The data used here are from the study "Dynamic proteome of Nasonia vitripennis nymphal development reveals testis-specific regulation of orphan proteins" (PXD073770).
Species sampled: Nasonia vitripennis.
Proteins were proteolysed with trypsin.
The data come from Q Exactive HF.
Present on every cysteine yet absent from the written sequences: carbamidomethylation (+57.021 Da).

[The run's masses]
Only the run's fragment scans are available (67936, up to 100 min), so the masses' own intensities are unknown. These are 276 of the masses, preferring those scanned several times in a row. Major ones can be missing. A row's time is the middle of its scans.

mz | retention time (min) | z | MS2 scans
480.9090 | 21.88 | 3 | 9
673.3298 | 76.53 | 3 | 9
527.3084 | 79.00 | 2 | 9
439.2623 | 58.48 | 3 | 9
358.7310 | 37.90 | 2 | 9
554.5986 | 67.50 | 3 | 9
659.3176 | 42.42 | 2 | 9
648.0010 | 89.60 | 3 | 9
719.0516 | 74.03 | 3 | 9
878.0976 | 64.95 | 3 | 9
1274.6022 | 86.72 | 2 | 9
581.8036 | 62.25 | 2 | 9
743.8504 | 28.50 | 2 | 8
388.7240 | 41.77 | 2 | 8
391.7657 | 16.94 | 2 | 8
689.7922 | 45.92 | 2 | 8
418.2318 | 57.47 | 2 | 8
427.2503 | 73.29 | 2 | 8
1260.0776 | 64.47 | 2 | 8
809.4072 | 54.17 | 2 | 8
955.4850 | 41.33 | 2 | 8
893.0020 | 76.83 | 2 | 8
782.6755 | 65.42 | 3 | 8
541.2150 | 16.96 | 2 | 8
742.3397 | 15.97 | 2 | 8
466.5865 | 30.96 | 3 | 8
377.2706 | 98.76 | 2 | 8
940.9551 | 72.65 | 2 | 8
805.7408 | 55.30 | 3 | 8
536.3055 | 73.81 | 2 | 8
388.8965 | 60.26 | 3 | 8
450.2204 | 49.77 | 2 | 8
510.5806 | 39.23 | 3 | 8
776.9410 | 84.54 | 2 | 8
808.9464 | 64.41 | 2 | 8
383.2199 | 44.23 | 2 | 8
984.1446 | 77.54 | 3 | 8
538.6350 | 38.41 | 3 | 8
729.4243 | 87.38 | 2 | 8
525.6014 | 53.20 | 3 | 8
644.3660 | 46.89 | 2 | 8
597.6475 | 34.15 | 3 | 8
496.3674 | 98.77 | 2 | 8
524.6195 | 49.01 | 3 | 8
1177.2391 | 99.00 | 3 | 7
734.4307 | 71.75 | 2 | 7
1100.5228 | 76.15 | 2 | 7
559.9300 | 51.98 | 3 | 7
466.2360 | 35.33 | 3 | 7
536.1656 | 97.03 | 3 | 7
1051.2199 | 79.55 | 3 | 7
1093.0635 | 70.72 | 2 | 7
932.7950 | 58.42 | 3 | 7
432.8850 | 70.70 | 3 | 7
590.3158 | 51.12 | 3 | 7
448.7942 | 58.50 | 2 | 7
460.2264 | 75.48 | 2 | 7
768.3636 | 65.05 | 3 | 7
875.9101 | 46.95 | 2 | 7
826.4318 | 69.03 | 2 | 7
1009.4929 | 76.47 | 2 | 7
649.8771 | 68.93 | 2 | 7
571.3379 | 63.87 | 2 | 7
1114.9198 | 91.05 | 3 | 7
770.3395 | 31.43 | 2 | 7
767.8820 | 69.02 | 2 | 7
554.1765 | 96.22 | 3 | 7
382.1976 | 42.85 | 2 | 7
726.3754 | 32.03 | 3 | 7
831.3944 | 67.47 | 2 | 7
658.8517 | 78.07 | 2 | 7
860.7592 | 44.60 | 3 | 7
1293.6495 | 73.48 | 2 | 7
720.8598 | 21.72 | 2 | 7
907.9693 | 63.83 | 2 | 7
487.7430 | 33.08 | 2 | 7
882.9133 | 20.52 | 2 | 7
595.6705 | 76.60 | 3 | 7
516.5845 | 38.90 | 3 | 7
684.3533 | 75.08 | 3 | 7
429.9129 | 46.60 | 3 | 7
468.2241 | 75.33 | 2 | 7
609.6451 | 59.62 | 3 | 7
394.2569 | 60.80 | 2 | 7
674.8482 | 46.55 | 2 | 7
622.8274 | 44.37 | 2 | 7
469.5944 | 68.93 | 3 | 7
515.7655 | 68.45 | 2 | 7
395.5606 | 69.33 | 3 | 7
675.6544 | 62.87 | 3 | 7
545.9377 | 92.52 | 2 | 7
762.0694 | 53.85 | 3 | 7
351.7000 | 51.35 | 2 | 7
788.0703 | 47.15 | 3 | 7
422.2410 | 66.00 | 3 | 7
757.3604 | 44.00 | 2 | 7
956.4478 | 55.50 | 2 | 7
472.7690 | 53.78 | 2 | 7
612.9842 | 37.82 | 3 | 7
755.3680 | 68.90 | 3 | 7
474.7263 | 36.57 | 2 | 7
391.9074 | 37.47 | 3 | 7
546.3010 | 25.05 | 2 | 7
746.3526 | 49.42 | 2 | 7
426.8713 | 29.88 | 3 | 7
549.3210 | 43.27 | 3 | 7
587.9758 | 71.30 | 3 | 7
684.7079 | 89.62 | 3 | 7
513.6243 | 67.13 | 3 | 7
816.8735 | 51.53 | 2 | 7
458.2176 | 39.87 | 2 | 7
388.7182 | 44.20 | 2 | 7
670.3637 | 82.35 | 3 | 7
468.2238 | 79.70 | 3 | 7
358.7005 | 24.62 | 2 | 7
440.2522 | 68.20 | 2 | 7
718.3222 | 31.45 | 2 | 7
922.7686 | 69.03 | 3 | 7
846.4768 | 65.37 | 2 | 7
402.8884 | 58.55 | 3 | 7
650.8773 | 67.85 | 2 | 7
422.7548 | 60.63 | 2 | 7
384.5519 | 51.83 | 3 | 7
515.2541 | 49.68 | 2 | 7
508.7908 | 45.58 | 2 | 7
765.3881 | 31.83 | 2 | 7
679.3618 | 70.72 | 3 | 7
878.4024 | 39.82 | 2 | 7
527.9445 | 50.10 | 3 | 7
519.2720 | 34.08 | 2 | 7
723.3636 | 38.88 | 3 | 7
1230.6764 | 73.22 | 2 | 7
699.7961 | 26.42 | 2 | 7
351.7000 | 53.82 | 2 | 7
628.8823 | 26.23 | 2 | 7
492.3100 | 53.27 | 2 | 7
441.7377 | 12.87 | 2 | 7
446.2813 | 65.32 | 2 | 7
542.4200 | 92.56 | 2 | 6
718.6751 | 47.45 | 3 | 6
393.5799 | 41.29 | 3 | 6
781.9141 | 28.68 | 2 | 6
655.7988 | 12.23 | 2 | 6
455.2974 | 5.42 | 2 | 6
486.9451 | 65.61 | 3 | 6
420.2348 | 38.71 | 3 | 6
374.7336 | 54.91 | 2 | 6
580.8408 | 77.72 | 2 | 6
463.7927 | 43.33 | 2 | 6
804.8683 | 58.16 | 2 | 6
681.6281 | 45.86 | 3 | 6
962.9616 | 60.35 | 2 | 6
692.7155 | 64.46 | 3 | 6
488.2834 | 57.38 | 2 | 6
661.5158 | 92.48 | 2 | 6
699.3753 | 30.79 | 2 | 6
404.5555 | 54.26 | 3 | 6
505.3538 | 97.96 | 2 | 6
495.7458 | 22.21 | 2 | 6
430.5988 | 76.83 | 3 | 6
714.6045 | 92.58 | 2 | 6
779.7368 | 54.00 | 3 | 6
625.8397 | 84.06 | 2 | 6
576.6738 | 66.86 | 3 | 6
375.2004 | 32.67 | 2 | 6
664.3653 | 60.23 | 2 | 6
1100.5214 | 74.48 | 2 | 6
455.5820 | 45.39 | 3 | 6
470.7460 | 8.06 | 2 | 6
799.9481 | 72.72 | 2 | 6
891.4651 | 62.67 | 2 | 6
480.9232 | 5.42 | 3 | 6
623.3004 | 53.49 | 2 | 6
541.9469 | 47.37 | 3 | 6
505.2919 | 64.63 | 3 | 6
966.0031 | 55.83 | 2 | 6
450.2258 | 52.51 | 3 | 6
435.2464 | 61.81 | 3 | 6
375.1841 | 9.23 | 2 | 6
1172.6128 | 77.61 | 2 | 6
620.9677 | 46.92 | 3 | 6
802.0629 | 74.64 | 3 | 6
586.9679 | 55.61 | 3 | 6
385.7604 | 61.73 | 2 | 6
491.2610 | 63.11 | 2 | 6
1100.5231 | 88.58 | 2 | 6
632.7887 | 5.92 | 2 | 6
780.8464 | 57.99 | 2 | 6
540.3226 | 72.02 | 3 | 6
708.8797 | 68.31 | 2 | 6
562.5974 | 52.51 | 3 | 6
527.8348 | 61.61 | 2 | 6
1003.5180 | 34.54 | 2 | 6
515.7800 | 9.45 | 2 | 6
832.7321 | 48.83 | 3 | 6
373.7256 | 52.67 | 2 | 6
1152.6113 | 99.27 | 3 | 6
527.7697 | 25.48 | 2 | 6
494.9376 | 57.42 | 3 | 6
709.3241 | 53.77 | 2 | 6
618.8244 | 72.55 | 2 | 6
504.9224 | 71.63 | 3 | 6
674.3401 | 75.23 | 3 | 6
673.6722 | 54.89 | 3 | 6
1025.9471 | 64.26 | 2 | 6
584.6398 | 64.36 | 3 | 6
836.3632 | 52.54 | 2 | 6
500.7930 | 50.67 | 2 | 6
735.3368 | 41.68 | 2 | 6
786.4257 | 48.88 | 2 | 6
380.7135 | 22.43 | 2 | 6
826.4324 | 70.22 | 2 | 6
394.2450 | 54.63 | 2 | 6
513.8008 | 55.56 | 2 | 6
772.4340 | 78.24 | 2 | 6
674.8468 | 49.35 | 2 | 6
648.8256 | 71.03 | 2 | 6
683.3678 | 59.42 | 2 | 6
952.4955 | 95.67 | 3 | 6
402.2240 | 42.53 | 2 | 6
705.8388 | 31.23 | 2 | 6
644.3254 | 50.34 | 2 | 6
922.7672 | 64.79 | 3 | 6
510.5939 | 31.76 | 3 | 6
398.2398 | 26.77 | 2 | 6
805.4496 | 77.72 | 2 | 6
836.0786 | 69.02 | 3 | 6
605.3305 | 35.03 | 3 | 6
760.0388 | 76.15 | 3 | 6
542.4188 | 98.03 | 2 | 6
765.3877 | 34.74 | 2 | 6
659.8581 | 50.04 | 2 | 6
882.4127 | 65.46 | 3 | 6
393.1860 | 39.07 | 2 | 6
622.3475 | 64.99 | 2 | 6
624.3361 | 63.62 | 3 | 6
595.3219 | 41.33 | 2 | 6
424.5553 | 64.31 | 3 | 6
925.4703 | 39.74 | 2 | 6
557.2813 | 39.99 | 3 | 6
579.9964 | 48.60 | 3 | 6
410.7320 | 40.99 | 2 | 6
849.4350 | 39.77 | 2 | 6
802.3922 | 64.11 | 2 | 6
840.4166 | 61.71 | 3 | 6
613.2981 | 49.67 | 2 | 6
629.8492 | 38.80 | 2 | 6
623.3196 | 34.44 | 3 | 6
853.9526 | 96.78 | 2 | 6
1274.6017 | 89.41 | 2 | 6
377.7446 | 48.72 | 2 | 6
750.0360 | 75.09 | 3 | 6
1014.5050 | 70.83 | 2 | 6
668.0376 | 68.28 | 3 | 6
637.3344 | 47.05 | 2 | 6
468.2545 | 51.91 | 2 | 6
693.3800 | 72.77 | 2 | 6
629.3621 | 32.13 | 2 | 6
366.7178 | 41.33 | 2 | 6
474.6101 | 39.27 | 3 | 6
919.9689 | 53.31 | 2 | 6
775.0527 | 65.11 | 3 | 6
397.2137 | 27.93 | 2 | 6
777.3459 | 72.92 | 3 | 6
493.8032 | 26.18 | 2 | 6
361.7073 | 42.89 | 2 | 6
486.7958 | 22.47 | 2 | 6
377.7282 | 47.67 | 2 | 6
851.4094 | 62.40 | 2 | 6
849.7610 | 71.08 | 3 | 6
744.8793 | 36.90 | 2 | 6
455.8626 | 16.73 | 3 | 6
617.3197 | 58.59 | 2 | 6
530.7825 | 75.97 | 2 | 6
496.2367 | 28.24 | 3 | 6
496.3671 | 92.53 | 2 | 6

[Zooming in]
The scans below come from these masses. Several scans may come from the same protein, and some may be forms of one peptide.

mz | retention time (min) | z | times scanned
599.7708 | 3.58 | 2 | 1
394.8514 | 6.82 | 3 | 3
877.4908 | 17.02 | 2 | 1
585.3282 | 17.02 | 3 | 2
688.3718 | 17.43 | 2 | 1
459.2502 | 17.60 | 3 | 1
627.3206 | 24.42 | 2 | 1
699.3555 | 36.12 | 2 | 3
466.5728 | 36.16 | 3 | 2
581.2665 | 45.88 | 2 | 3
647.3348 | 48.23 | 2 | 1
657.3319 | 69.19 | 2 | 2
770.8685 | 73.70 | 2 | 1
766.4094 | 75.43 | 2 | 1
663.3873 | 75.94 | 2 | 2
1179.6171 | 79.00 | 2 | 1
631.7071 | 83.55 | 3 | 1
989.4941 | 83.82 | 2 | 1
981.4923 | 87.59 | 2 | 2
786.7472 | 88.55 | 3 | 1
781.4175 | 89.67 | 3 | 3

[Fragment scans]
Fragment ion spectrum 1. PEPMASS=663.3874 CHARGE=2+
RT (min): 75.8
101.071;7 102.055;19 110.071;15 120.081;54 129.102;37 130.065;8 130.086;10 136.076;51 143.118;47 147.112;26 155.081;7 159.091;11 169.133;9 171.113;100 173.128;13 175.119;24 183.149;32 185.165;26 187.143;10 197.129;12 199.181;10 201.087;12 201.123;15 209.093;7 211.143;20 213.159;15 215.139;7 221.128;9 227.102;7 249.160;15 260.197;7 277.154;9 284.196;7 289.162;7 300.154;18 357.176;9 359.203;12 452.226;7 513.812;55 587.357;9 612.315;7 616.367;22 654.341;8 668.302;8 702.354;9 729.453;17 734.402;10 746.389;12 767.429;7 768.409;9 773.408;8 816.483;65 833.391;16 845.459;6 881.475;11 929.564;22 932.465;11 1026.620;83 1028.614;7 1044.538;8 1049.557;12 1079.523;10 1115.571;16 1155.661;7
What it could be:
1) VAEPLSINELIK (prob. 99%)
Fragment matches: immonium E 102.055, y1-H2O 129.102, y1-NH3 130.086, a2 143.118, y1 147.112, b2 171.113, internal-LS-CO 173.128, internal-PL-CO 183.149, internal-AE 201.087, internal-LS 201.123, internal-EP-H2O 209.093, internal-PL 211.143, internal-EP 227.102, y2 260.197, b3 300.154, internal-INE 357.176, y9^2 513.812, y5 616.367, internal-PLSINE 654.341, y6 729.453, y7 816.483, y8 929.564, y9 1026.620, b10-NH3 1049.557, y10 1155.661
Likely interfering peptide: CPVIAAVGPVENLTDYNR, 3+, precursor 663.33. Ions: y1 175.119, y2 289.162, y3 452.226, b6 612.315, y5 668.302, b8 768.409

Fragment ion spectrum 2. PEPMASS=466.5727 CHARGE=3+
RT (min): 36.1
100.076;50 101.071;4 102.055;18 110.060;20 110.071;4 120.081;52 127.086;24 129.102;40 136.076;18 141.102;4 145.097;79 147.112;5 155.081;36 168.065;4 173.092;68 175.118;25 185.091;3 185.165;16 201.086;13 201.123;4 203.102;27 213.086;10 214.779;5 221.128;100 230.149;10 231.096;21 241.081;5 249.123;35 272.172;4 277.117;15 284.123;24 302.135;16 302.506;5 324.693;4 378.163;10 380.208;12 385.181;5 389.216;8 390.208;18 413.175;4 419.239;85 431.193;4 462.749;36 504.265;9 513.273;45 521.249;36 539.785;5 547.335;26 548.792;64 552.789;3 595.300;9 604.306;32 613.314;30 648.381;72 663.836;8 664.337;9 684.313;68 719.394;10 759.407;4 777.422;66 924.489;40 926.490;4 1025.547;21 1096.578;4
What it could be:
1) ATEATFETKPFR (prob. 99%)
Fragment matches: immonium E 102.055, immonium F 120.081, a2 145.097, b2-H2O 155.081, b2 173.092, y1 175.118, internal-EA 201.086, internal-TE-CO 203.102, internal-TE-H2O 213.086, internal-TF-CO 221.128, internal-TK 230.149, internal-TE 231.096, internal-TF 249.123, internal-FE 277.117, b3-H2O 284.123, b3 302.135, y5^2 324.693, internal-TFE 378.163, y6-H2O^2 380.208, y6^2 389.216, y3 419.239, y7^2 462.749, y8-H2O^2 504.265, y8^2 513.273, y9-H2O^2 539.785, y4 547.335, y9^2 548.792, y10-H2O^2 604.306, y10^2 613.314, y5 648.381, y11^2 663.836, y11^2 13C 664.337, y6-H2O 759.407, y6 777.422, y7 924.489, y8 1025.547, y9 1096.578

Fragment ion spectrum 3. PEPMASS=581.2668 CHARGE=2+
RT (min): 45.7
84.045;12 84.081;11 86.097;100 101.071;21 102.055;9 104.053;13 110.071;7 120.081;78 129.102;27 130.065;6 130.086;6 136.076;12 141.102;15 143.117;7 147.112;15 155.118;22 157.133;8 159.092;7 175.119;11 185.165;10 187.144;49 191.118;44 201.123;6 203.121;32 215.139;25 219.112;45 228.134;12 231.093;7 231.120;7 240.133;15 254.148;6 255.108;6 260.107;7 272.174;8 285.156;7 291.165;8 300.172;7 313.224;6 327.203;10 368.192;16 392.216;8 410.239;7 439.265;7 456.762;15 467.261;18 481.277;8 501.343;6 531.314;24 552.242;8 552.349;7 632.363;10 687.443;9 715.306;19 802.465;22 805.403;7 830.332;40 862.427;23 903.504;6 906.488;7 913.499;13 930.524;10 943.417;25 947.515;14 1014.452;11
What it could be:
1) FAIDYCTSGK (prob. 99%)
Fragment matches: immonium K-NH3 84.081, immonium L/I 86.097, immonium F 120.081, y1-H2O 129.102, y1-NH3 130.086, immonium Y 136.076, y1 147.112, a2 191.118, b2 219.112, y3 291.165, y4 392.216, y5 552.242, y6 715.306, y7 830.332, y8 943.417, y9 1014.452
Likely interfering peptide: VMQGLTPSSLK, 2+, precursor 580.82. Ions: y5 531.314, y6 632.363, y8 802.465, y9 930.524

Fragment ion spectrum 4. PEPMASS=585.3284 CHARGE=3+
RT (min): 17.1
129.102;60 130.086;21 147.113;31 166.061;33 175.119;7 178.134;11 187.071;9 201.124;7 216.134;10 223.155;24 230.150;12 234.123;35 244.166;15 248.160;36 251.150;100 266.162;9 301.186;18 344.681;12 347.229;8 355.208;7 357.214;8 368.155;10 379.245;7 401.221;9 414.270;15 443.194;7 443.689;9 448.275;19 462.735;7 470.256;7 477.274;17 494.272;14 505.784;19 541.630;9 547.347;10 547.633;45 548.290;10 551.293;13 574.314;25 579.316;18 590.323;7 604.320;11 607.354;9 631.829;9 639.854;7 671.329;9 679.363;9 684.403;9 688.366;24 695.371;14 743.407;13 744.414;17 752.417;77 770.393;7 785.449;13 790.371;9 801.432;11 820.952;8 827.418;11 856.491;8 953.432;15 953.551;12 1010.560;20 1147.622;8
What it could be:
1) LHKLDHGPATHVTVTK (prob. 99%)
Fragment matches: y1-H2O 129.102, y1-NH3 130.086, y1 147.113, internal-VT 201.124, a2 223.155, y2-H2O 230.150, y2 248.160, b2 251.150, internal-HK 266.162, y3 347.229, internal-KLD 357.214, b3 379.245, b7^2 401.221, y4 448.275, y9^2 477.274, internal-HKLD 494.272, y10^2 505.784, y5 547.347, y15^3 547.633, y11^2 574.314, b5-NH3 590.323, b11^2 604.320, b5 607.354, y12^2 631.829, y13-H2O^2 679.363, y6 684.403, y13^2 688.366, b13-H2O^2 695.371, y14-H2O^2 743.407, b6 744.414, y14^2 752.417, y7 785.449, b7 801.432, y15^2 820.952, y8 856.491, y10 1010.560, y11 1147.622

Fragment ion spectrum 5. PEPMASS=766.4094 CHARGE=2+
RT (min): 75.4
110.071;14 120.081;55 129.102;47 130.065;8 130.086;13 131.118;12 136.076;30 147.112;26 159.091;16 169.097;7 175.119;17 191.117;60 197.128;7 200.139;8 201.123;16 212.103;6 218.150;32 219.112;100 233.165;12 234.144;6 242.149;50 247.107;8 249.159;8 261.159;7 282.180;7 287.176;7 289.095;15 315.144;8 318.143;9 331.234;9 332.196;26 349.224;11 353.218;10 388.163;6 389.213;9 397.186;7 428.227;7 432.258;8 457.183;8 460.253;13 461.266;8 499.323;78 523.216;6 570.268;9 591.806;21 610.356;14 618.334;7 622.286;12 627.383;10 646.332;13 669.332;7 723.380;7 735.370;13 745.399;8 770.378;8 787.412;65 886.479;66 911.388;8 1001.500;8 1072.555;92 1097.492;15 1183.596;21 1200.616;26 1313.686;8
What it could be:
1) AFIQWVCQPAIAK (prob. 99%)
Fragment matches: immonium F 120.081, y1-H2O 129.102, y1-NH3 130.086, y1 147.112, immonium W 159.091, internal-PA 169.097, a2 191.117, y2-H2O 200.139, y2-NH3 201.123, y2 218.150, b2 219.112, internal-FI-CO 233.165, internal-IQ 242.149, internal-FI 261.159, internal-PAI 282.180, internal-CQ 289.095, internal-QW 315.144, y3 331.234, b3 332.196, internal-PAIA 353.218, internal-VCQ 388.163, internal-IQW 428.227, a4 432.258, internal-CQPA 457.183, b4 460.253, y5 499.323, y6-NH3 610.356, a5 618.334, y6 627.383, b5 646.332, b6 745.399, y7-NH3 770.378, y7 787.412, y8 886.479, y9 1072.555, y10-NH3 1183.596, y10 1200.616

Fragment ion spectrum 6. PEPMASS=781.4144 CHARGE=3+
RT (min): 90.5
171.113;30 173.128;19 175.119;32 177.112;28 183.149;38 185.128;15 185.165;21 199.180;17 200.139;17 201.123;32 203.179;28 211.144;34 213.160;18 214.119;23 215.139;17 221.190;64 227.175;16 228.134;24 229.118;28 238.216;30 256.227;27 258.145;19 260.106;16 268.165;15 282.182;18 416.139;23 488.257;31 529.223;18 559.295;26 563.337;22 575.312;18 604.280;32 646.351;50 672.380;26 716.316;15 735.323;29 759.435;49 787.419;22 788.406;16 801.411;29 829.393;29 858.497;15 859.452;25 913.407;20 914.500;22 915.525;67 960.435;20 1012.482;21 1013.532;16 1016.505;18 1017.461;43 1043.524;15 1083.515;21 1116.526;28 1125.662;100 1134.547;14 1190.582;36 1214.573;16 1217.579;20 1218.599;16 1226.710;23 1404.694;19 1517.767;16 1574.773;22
What it could be:
1) AHGWTYLMGVTPLGVLAELTGR (prob. 99%)
Fragment matches: y1 175.119, internal-GVT 258.145, internal-PLG 268.165, y11^2 563.337, y5 575.312, y6 646.351, b6 716.316, y7 759.435, b7 829.393, y8 858.497, y9 915.525, b8 960.435, b9 1017.461, b10 1116.526, y11 1125.662, b11 1217.579, y12 1226.710

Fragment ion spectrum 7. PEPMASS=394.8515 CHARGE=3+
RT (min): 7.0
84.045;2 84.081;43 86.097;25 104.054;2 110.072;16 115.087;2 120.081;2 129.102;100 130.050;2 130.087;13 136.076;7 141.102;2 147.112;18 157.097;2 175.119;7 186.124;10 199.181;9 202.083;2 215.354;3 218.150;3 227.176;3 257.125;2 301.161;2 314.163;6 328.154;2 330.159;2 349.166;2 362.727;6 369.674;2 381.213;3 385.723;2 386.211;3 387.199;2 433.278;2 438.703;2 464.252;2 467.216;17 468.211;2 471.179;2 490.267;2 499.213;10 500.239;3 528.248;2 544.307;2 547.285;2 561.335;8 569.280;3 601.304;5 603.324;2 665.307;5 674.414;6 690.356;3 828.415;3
What it could be:
1) GKGGSMHM(+15.99)YAK (prob. 99%)
Fragment matches: immonium K-NH3 84.081, immonium M 104.054, immonium H 110.072, y1-H2O 129.102, y1-NH3 130.087, immonium Y 136.076, y1 147.112, b2 186.124, internal-GGS 202.083, y2 218.150, b7^2 328.154, y3 381.213, b5 387.199, y4-CH4SO 464.252, y9-CH4SO^2 467.216, y9^2 499.213, y4 528.248, y5 665.307

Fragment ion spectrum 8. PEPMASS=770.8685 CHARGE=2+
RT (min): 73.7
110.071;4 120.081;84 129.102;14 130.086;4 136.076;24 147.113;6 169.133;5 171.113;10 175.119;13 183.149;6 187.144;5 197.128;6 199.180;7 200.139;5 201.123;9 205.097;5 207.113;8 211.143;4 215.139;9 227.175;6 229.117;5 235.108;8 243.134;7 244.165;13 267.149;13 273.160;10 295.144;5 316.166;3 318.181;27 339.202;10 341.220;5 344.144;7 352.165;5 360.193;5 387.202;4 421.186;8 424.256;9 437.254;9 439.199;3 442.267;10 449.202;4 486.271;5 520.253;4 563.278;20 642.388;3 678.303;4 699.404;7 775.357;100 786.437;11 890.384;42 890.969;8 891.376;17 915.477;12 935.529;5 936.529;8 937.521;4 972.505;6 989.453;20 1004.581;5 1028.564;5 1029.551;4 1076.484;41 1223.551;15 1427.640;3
What it could be:
1) IGFFSVDPDSTAER (prob. 99%)
Fragment matches: immonium F 120.081, b2 171.113, y1 175.119, internal-GF 205.097, internal-FS-CO 207.113, internal-FS 235.108, internal-FF-CO 267.149, internal-FF 295.144, b3 318.181, internal-GFF 352.165, internal-GFFS 439.199, internal-FSVD 449.202, y5 563.278, y6 678.303, y7 775.357, y8 890.384, y9 989.453, y10 1076.484, y11 1223.551, y13 1427.640

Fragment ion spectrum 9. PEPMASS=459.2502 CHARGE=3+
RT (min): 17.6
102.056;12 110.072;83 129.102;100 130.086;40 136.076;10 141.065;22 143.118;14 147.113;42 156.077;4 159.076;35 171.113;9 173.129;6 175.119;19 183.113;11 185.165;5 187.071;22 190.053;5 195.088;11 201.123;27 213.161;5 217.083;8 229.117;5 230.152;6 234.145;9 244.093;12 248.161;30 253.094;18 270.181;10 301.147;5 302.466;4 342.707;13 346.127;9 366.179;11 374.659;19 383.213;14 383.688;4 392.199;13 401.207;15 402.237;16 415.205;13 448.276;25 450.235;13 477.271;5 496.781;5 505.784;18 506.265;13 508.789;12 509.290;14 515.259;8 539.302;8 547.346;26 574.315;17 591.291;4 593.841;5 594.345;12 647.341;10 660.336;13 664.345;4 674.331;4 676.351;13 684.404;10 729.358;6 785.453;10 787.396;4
Relative to scan 4, this peptide measures about 378.23 Da lighter. The peaks in common include that scan's y2, y4, y5, y6, y7, y9^2, y10^2 and y11^2. Shifted by that mass, divided by the ion's charge: scan 4's b5 to 229.117 (b2 here), b6 to 366.179 (b3 here), b11^2 to 415.205 (b8^2 here).
What it could be:
1) LDHGPATHVTVTK (prob. 99%)
Fragment matches: immonium H 110.072, y1-H2O 129.102, y1-NH3 130.086, y1 147.113, internal-HG 195.088, a2 201.123, b2 229.117, y2-H2O 230.152, y2 248.161, internal-DH 253.094, y6^2 342.707, b3 366.179, y11^3 383.213, b8^2 415.205, y4 448.276, y9^2 477.271, y10-H2O^2 496.781, y10^2 505.784, b10^2 515.259, y5 547.346, y11^2 574.315, b6 591.291, b7-H2O 674.331, y6 684.404, y7 785.453

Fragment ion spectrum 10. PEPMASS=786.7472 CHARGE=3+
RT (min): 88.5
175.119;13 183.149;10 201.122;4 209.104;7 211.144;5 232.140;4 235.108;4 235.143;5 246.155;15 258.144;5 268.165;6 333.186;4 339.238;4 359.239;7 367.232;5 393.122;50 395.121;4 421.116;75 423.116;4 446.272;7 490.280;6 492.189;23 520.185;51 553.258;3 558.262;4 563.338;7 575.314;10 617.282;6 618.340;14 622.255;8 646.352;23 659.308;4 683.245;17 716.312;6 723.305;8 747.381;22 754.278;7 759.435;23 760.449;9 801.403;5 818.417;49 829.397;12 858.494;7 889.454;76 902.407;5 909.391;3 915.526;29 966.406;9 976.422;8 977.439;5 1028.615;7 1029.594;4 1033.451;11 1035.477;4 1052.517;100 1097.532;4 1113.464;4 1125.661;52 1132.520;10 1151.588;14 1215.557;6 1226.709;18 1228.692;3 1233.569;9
Compared with scan 6, the neutral mass is about 16.00 Da heavier. Recurring here: scan 6's y5, y6, y7, y8, y9, y11, y11^2 and y12. Moved by the same mass: that scan's b8 to 976.422, b9 to 1033.451, b10 to 1132.520, b11 to 1233.569.
What it could be:
1) AHGWTYLM(+15.99)GVTPLGVLAELTGR (prob. 99%)
Fragment matches: y1 175.119, b2 209.104, y2 232.140, internal-GVT 258.144, internal-PLG 268.165, y3 333.186, internal-PLGV 367.232, y4 446.272, b5 553.258, y11^2 563.338, y5 575.314, b11^2 617.282, y6 646.352, b6 716.312, y7 759.435, a7 801.403, b7 829.397, y8 858.494, y9 915.526, b8 976.422, y10 1028.615, b9 1033.451, y11 1125.661, b10 1132.520, b11-H2O 1215.557, y12 1226.709, b11 1233.569

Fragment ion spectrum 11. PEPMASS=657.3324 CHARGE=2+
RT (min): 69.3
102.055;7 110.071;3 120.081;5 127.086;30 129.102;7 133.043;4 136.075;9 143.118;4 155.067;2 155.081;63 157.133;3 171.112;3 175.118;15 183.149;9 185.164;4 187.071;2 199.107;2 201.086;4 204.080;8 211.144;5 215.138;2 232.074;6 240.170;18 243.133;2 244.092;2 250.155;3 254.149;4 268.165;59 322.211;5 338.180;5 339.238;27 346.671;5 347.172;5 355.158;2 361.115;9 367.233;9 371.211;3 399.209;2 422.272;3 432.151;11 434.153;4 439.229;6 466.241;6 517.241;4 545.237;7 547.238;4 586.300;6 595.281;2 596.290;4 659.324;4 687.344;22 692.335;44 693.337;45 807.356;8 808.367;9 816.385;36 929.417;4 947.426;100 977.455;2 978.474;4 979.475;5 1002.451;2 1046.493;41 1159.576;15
What it could be:
1) GPLVMETFTYR (prob. 99%)
Fragment matches: immonium E 102.055, immonium F 120.081, a2 127.086, immonium Y 136.075, b2 155.081, y1 175.118, internal-PL-CO 183.149, internal-PL 211.144, a3 240.170, b3-H2O 250.155, b3 268.165, y2 338.180, a4 339.238, b4 367.233, y3 439.229, y4 586.300, y5 687.344, y6 816.385, y7-H2O 929.417, y7 947.426, y8 1046.493, y9 1159.576

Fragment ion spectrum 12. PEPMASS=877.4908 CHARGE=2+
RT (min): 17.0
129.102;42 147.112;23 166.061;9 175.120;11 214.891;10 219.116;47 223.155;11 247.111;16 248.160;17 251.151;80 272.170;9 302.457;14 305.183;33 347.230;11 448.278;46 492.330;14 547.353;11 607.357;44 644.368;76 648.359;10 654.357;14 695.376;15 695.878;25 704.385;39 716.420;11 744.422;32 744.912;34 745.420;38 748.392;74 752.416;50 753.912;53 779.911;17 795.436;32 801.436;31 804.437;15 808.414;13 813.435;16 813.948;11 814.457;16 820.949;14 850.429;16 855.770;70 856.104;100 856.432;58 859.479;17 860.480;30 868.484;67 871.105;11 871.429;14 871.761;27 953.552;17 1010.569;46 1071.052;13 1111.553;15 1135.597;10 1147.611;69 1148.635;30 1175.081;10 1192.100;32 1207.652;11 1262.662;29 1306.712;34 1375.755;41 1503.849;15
Same neutral mass as scan 4, at another charge and at about the same time. Shared peaks include scan 4's y2, y3, y4, y5, y10, y11, y14^2 and y15^2.
What it could be:
1) LHKLDHGPATHVTVTK (prob. 99%)
Fragment matches: y1-H2O 129.102, y1 147.112, a2 223.155, y2 248.160, b2 251.151, y3 347.230, y4 448.278, b4 492.330, y5 547.353, b5 607.357, b13-H2O^2 695.376, b13-NH3^2 695.878, b13^2 704.385, a6 716.420, b6 744.422, b14-H2O^2 744.912, b14-H2O^2 13C 745.420, y14^2 752.416, b14^2 753.912, b15-H2O^2 795.436, b7 801.436, b15^2 804.437, y15^2 820.949, precursor-H2O^2 868.484, y9 953.552, y10 1010.569, y11 1147.611, b11 1207.652, y12 1262.662, b12 1306.712, y13 1375.755, y14 1503.849

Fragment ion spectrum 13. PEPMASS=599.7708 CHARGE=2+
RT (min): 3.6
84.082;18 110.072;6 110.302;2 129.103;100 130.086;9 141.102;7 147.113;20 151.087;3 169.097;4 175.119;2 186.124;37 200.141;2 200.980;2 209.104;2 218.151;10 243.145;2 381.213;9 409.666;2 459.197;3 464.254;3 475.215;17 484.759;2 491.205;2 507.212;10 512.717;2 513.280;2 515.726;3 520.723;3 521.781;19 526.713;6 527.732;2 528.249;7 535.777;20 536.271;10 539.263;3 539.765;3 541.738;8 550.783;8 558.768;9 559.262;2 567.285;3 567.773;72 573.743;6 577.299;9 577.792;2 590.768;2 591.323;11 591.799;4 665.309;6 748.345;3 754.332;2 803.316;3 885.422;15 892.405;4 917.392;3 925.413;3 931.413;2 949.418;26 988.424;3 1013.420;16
Compared with scan 7, the neutral mass is about 15.99 Da heavier. Shared peaks include that scan's b2, y1, y2, y3, y4 and y5. Moved by the same mass, divided by the ion's charge: that scan's y9^2 to 507.212.
What it could be:
1) GKGGSM(+15.99)HM(+15.99)YAK (prob. 99%)
Fragment matches: immonium K-NH3 84.082, immonium H 110.072, y1-H2O 129.103, y1-NH3 130.086, y1 147.113, b2-NH3 169.097, b2 186.124, y2-H2O 200.141, y2 218.151, b3 243.145, y3 381.213, b8^2 409.666, y4-CH4SO 464.254, y9-CH4SO^2 475.215, b9^2 491.205, y9^2 507.212, b10^2 526.713, y4 528.249, precursor-CH4SO^2 567.773, precursor-H2O^2 590.768, y5 665.309, y6-CH4SO 748.345, b8-CH4SO 754.332, y8-CH4SO 892.405, b9-CH4SO 917.392, y9-CH4SO 949.418, y9 1013.420

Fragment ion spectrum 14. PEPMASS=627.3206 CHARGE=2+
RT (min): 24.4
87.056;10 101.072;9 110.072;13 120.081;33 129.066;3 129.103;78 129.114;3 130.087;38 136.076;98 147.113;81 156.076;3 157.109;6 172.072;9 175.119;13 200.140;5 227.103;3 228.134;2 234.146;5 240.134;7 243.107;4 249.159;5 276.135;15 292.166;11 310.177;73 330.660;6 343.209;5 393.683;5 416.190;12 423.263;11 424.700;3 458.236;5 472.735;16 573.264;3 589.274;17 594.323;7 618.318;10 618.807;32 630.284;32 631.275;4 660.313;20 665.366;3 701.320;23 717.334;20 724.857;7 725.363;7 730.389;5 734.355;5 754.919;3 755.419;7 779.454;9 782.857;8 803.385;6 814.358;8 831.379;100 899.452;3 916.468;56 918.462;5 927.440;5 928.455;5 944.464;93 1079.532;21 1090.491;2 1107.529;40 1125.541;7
What it could be:
1) RMETAAGNLYK (prob. 99%)
Fragment matches: immonium N 87.056, internal-AG-CO 101.072, internal-AG 129.066, y1-H2O 129.103, a1 129.114, y1-NH3 130.087, immonium Y 136.076, y1 147.113, internal-GN 172.072, internal-NL-CO 200.140, internal-NL 228.134, internal-AGN 243.107, y2-H2O 292.166, y2 310.177, b6^2 330.660, b8^2 416.190, y3 423.263, b9^2 472.735, b5 589.274, y5 594.323, precursor-H2O^2 618.318, precursor-NH3^2 618.807, b6 660.313, y6 665.366, b7 717.334, a8 803.385, b8-NH3 814.358, b8 831.379, a9 916.468, b9-NH3 927.440, b9 944.464, y10-H2O 1079.532, b10-NH3 1090.491, b10 1107.529

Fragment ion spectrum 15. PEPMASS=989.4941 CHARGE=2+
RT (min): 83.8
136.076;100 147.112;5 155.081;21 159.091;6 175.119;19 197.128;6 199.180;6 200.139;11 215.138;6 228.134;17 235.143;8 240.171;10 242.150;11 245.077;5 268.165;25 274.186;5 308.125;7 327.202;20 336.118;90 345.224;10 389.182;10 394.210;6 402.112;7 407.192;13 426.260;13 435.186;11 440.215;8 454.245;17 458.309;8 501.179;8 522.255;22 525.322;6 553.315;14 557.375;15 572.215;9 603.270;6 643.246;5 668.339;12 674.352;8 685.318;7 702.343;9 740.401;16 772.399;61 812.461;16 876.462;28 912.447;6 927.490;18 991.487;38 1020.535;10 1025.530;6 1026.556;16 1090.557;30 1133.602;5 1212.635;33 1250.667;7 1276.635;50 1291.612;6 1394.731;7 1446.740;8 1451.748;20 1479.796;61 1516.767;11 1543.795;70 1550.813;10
What it could be:
1) GDYVPGIWVDGM(+15.99)DVLAVR (prob. 99%)
Fragment matches: immonium Y 136.076, internal-PG 155.081, immonium W 159.091, y1 175.119, internal-VP 197.128, internal-PGI 268.165, y2 274.186, a3 308.125, b3 336.118, y3 345.224, a4 407.192, b4 435.186, internal-PGIW 454.245, y4 458.309, internal-PGIWV 553.315, y5 557.375, internal-PGIWVD 668.339, a7 674.352, b7 702.343, y14-CH4SO^2 740.401, y14^2 772.399, y8-CH4SO 812.461, y8 876.462, y9-CH4SO 927.490, y9 991.487, y10-CH4SO 1026.556, y10 1090.557, y11-CH4SO 1212.635, y11 1276.635, y13 1446.740, y14-CH4SO 1479.796, y14 1543.795

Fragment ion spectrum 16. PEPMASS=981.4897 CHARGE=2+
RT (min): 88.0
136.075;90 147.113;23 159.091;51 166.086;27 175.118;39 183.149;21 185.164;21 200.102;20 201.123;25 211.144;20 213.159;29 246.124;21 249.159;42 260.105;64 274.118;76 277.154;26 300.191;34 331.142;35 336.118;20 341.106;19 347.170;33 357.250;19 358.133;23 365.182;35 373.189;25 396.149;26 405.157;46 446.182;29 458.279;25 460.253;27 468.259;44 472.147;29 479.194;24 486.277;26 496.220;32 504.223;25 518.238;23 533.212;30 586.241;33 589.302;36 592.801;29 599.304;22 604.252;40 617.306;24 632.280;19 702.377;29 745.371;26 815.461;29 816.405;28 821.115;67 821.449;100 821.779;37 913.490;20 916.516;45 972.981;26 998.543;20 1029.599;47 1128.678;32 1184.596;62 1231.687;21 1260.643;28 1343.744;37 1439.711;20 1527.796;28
Relative to scan 15, the neutral mass is about 16.01 Da lighter. Shared peaks include scan 15's b3 and y1. Moved by the same mass: scan 15's y11 to 1260.643, y14 to 1527.796.
What it could be:
1) GDYVPGIWVDGMDVLAVR (prob. 60%)
2) something else (prob. 40%)
Fragment matches: immonium Y 136.075, immonium W 159.091, y1 175.118, b3 336.118, precursor-NH3^2 972.981, y11 1260.643, y14 1527.796

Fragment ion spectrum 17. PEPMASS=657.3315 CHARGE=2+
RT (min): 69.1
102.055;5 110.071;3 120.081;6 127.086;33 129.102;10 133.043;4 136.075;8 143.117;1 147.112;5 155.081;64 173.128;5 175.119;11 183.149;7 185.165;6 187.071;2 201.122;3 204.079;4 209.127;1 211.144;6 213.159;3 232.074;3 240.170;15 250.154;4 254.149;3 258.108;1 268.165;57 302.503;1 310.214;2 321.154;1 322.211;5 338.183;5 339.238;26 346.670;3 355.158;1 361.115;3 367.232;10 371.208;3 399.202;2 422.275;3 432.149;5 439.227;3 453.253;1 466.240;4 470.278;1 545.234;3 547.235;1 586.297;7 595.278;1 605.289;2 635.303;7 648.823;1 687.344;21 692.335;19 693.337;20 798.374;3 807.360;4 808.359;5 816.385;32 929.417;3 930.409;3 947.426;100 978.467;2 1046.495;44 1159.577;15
The same precursor as scan 11 and at about the same time. The peaks in common include that scan's y2, y3, y4, y5, y6, y7, y8 and y9.
What it could be:
1) GPLVMETFTYR (prob. 99%)
Fragment matches: immonium E 102.055, immonium F 120.081, a2 127.086, immonium Y 136.075, b2 155.081, y1 175.119, internal-PL-CO 183.149, internal-LV-CO 185.165, internal-PL 211.144, internal-LV 213.159, a3 240.170, b3-H2O 250.154, b3 268.165, internal-PLV 310.214, y2-NH3 321.154, y2 338.183, a4 339.238, b4 367.232, y3 439.227, y4 586.297, precursor-NH3^2 648.823, y5 687.344, y6-H2O 798.374, y6 816.385, y7-H2O 929.417, y7 947.426, y8 1046.495, y9 1159.577

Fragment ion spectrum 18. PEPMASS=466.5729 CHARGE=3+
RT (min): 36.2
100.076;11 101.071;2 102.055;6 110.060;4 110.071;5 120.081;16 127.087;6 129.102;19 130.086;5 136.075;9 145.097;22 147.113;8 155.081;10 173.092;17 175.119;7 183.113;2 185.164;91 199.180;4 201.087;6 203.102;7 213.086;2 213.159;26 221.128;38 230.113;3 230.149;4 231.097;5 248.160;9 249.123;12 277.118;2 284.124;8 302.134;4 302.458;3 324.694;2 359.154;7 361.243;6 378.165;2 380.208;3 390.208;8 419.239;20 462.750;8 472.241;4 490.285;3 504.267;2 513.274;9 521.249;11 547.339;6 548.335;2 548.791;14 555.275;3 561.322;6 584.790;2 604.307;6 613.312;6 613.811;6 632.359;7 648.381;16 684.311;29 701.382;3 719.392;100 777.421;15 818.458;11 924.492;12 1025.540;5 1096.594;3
Same precursor as scan 2 and at about the same time. The peaks in common include that scan's y5^2, y6, y7, y7^2, y8, y8^2, y9^2 and y10^2.
What it could be:
1) ATEATFETKPFR (prob. 99%)
Fragment matches: immonium E 102.055, immonium F 120.081, a2 145.097, b2-H2O 155.081, b2 173.092, y1 175.119, b3-H2O 284.124, b3 302.134, y5^2 324.694, internal-TFE 378.165, y6-H2O^2 380.208, y3 419.239, y7^2 462.750, y8-H2O^2 504.267, y8^2 513.274, y4 547.339, y9^2 548.791, y10-H2O^2 604.307, y10^2 613.312, y10^2 13C 613.811, y5 648.381, y6 777.421, y7 924.492, y8 1025.540

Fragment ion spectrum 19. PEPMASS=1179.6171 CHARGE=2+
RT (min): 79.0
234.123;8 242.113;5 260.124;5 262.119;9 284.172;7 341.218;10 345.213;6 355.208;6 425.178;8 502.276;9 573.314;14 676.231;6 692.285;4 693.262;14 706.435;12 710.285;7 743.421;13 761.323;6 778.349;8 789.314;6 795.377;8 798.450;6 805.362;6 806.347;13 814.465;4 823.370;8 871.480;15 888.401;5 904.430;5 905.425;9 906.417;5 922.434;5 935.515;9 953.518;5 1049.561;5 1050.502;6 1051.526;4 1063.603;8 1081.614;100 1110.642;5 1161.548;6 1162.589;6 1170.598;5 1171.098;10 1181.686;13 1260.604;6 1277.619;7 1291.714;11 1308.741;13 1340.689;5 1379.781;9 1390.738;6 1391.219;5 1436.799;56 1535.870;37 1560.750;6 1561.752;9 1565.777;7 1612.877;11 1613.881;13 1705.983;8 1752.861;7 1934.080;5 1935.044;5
What it could be:
1) NFYGGNGIVGAQVPLGAGIAFAHK (prob. 99%)
Fragment matches: a2 234.123, b2 262.119, y2 284.172, internal-IVGA 341.218, y3 355.208, b3 425.178, y4 502.276, y5 573.314, b7-H2O 692.285, b7-NH3 693.262, b7 710.285, y7 743.421, a8 795.377, b8-H2O 805.362, b8-NH3 806.347, y8 814.465, b8 823.370, y9 871.480, b9-H2O 904.430, b9-NH3 905.425, b9 922.434, b11 1050.502, y11 1081.614, precursor-NH3^2 1171.098, b13-NH3 1260.604, b13 1277.619, y13-NH3 1291.714, y13 1308.741, y14 1379.781, y15 1436.799, y16 1535.870, y18 1705.983, y21 1934.080

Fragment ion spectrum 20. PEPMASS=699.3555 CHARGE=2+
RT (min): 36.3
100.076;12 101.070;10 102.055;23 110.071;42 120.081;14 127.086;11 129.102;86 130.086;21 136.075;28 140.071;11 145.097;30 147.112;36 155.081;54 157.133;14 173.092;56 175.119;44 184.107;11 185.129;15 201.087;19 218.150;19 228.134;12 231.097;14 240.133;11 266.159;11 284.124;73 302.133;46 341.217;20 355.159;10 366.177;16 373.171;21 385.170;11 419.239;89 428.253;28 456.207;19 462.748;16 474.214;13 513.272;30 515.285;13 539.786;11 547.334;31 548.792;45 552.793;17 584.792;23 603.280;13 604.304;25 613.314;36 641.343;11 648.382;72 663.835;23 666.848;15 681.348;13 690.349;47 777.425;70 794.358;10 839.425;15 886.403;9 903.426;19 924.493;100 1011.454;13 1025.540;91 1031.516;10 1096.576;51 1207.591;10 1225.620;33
Same neutral mass as scan 2, in a different charge state and at about the same time. Shared peaks include that scan's y7, y7^2, y8, y8^2, y9, y9^2, y10^2 and y11^2.
What it could be:
1) ATEATFETKPFR (prob. 99%)
Fragment matches: immonium E 102.055, immonium F 120.081, a2 145.097, b2-H2O 155.081, b2 173.092, y1 175.119, internal-EA 201.087, internal-TE 231.097, b3-H2O 284.124, b3 302.133, b4-H2O 355.159, b4 373.171, y3 419.239, b5-H2O 456.207, y7^2 462.748, b5 474.214, y8^2 513.272, y9-H2O^2 539.786, y4 547.334, y9^2 548.792, b6-H2O 603.280, y10-H2O^2 604.304, y10^2 613.314, y5 648.382, y11^2 663.835, precursor-H2O^2 690.349, y6 777.425, y7 924.493, y8 1025.540, y9 1096.576, y10 1225.620

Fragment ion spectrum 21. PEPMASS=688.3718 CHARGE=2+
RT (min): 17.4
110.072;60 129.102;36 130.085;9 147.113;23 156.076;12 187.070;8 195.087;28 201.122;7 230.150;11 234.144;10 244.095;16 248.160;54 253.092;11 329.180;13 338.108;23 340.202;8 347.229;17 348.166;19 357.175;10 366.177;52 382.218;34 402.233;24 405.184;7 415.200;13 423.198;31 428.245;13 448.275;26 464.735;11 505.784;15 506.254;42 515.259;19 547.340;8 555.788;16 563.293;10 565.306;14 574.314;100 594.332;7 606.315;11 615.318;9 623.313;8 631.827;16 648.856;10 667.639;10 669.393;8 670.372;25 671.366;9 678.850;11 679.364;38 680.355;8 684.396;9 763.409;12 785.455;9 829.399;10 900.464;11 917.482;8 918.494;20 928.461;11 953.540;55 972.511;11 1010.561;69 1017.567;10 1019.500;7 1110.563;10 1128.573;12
The same neutral mass as scan 9, in a different charge state and at about the same time. The peaks in common include that scan's y1, y2, y4, y5, y6, y7, y10^2 and y11^2.
What it could be:
1) LDHGPATHVTVTK (prob. 99%)
Fragment matches: immonium H 110.072, y1-H2O 129.102, y1-NH3 130.085, y1 147.113, internal-HG 195.087, a2 201.122, y2-H2O 230.150, y2 248.160, internal-DH 253.092, y3 347.229, b3-H2O 348.166, b3 366.177, b4-H2O 405.184, b8^2 415.200, b4 423.198, y4 448.275, b9^2 464.735, y10^2 505.784, b10-H2O^2 506.254, b10^2 515.259, y5 547.340, b11-H2O^2 555.788, y11-H2O^2 565.306, y11^2 574.314, b12-H2O^2 606.315, b12^2 615.318, y12-NH3^2 623.313, y12^2 631.827, precursor-H2O^2 679.364, y6 684.396, y7 785.455, b8 829.399, a9 900.464, b9 928.461, y9 953.540, y10 1010.561, b11-H2O 1110.563, b11 1128.573

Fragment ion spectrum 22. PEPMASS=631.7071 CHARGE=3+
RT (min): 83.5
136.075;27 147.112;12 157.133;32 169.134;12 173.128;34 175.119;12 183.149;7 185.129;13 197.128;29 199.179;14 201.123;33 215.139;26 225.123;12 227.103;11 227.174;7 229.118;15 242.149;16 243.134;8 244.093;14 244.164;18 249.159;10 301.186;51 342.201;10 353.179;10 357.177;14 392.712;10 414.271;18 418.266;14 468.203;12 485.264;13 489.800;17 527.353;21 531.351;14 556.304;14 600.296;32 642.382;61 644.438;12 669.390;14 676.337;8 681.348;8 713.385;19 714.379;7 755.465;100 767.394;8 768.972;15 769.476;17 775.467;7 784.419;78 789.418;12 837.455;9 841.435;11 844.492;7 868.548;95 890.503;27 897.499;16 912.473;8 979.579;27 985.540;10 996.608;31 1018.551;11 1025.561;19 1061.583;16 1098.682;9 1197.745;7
What it could be:
1) AIKNEIDIQLLDLLGPK (prob. 99%)
Fragment matches: y1 147.112, a2 157.133, b2 185.129, internal-LL-CO 199.179, internal-ID-CO 201.123, internal-EI-CO 215.139, internal-EI-H2O 225.123, internal-LL 227.174, internal-ID 229.118, internal-IQ 242.149, internal-EI 243.134, internal-NE 244.093, y2 244.164, y3 301.186, internal-IDI 342.201, internal-NEI 357.177, b7^2 392.712, y4 414.271, y9-H2O^2 489.800, y5 527.353, b5 556.304, y6 642.382, b6 669.390, y7 755.465, b7-NH3 767.394, b7 784.419, y8 868.548, b8 897.499, y9-NH3 979.579, y9 996.608, b9 1025.561

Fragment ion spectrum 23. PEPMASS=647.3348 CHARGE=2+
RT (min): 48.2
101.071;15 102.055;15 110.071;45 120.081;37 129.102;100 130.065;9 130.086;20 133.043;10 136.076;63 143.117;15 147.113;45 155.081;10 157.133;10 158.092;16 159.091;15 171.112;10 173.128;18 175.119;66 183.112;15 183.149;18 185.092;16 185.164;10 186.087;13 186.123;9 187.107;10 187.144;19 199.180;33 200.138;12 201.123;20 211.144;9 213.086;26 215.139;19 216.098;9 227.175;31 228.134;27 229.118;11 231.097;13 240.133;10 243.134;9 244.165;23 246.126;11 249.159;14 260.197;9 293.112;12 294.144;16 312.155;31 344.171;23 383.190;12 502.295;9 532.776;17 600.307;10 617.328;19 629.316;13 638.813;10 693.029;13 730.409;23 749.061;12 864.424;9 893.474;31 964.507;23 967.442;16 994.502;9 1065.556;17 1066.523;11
What it could be:
1) ETVAYIDQNLK (prob. 90%)
Fragment matches: immonium Q 101.071, a1 102.055, y1-H2O 129.102, y1-NH3 130.086, immonium Y 136.076, y1 147.113, b2-H2O 213.086, b2 231.097, y2 260.197, b3-H2O 312.155, b4-H2O 383.190, y4 502.295, y5 617.328, y6 730.409, y7 893.474, y8 964.507

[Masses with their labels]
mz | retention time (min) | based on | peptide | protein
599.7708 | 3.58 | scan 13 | GKGGSM(+15.99)HM(+15.99)YAK | Pyruvate dehydrogenase E1 component subunit alpha (A0A7M7TEJ1)
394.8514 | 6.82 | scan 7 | GKGGSMHM(+15.99)YAK | Pyruvate dehydrogenase E1 component subunit alpha (A0A7M7TEJ1)
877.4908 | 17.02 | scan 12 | LHKLDHGPATHVTVTK | Pyruvate dehydrogenase E1 component subunit alpha (A0A7M7TEJ1)
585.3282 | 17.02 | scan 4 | LHKLDHGPATHVTVTK | Pyruvate dehydrogenase E1 component subunit alpha (A0A7M7TEJ1)
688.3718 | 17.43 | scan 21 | LDHGPATHVTVTK | Pyruvate dehydrogenase E1 component subunit alpha (A0A7M7TEJ1)
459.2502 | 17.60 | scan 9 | LDHGPATHVTVTK | Pyruvate dehydrogenase E1 component subunit alpha (A0A7M7TEJ1)
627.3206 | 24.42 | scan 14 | RMETAAGNLYK | Pyruvate dehydrogenase E1 component subunit alpha (A0A7M7TEJ1)
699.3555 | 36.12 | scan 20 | ATEATFETKPFR | Pyruvate dehydrogenase E1 component subunit alpha (A0A7M7TEJ1)
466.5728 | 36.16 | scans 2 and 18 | ATEATFETKPFR | Pyruvate dehydrogenase E1 component subunit alpha (A0A7M7TEJ1)
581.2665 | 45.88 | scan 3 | FAIDYCTSGK | Pyruvate dehydrogenase E1 component subunit alpha (A0A7M7TEJ1)
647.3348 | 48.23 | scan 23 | ETVAYIDQNLK | glutamine--tRNA ligase (A0A7M7G9U5)
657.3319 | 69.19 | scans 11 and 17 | GPLVMETFTYR | Pyruvate dehydrogenase E1 component subunit alpha (A0A7M7TEJ1)
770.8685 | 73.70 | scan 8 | IGFFSVDPDSTAER | glutamine--tRNA ligase (A0A7M7G9U5)
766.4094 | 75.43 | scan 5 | AFIQWVCQPAIAK | glutamine--tRNA ligase (A0A7M7G9U5)
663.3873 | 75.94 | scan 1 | VAEPLSINELIK | glutamine--tRNA ligase (A0A7M7G9U5)
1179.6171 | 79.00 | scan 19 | NFYGGNGIVGAQVPLGAGIAFAHK | Pyruvate dehydrogenase E1 component subunit alpha (A0A7M7TEJ1)
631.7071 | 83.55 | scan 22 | AIKNEIDIQLLDLLGPK | glutamine--tRNA ligase (A0A7M7G9U5)
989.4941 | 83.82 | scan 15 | GDYVPGIWVDGM(+15.99)DVLAVR | Pyruvate dehydrogenase E1 component subunit alpha (A0A7M7TEJ1)
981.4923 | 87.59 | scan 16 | GDYVPGIWVDGMDVLAVR (uncertain) | Pyruvate dehydrogenase E1 component subunit alpha (A0A7M7TEJ1), if the peptide is right
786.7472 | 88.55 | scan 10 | AHGWTYLM(+15.99)GVTPLGVLAELTGR | Pyruvate dehydrogenase E1 component subunit alpha (A0A7M7TEJ1)
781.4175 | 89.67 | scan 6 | AHGWTYLMGVTPLGVLAELTGR | Pyruvate dehydrogenase E1 component subunit alpha (A0A7M7TEJ1)

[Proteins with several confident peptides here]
- Scans 1, 5, 8, 22 and 23: 5 peptides of glutamine--tRNA ligase (100123765, A0A7M7G9U5). These scans cover residues 162-178, 213-224, 674-686, 720-730 and 744-757 of its 772 residues.
- Scans 2, 3, 4, 6, 7, 9, 10, 11, 12, 13, 14, 15, 17, 18, 19, 20 and 21: 10 peptides of Pyruvate dehydrogenase E1 component subunit alpha (A0A7M7TEJ1). These scans cover residues 96-123, 138-148, 185-206, 213-247, 311-328 and 333-353 of its 462 residues. Scan 16 may belong here too.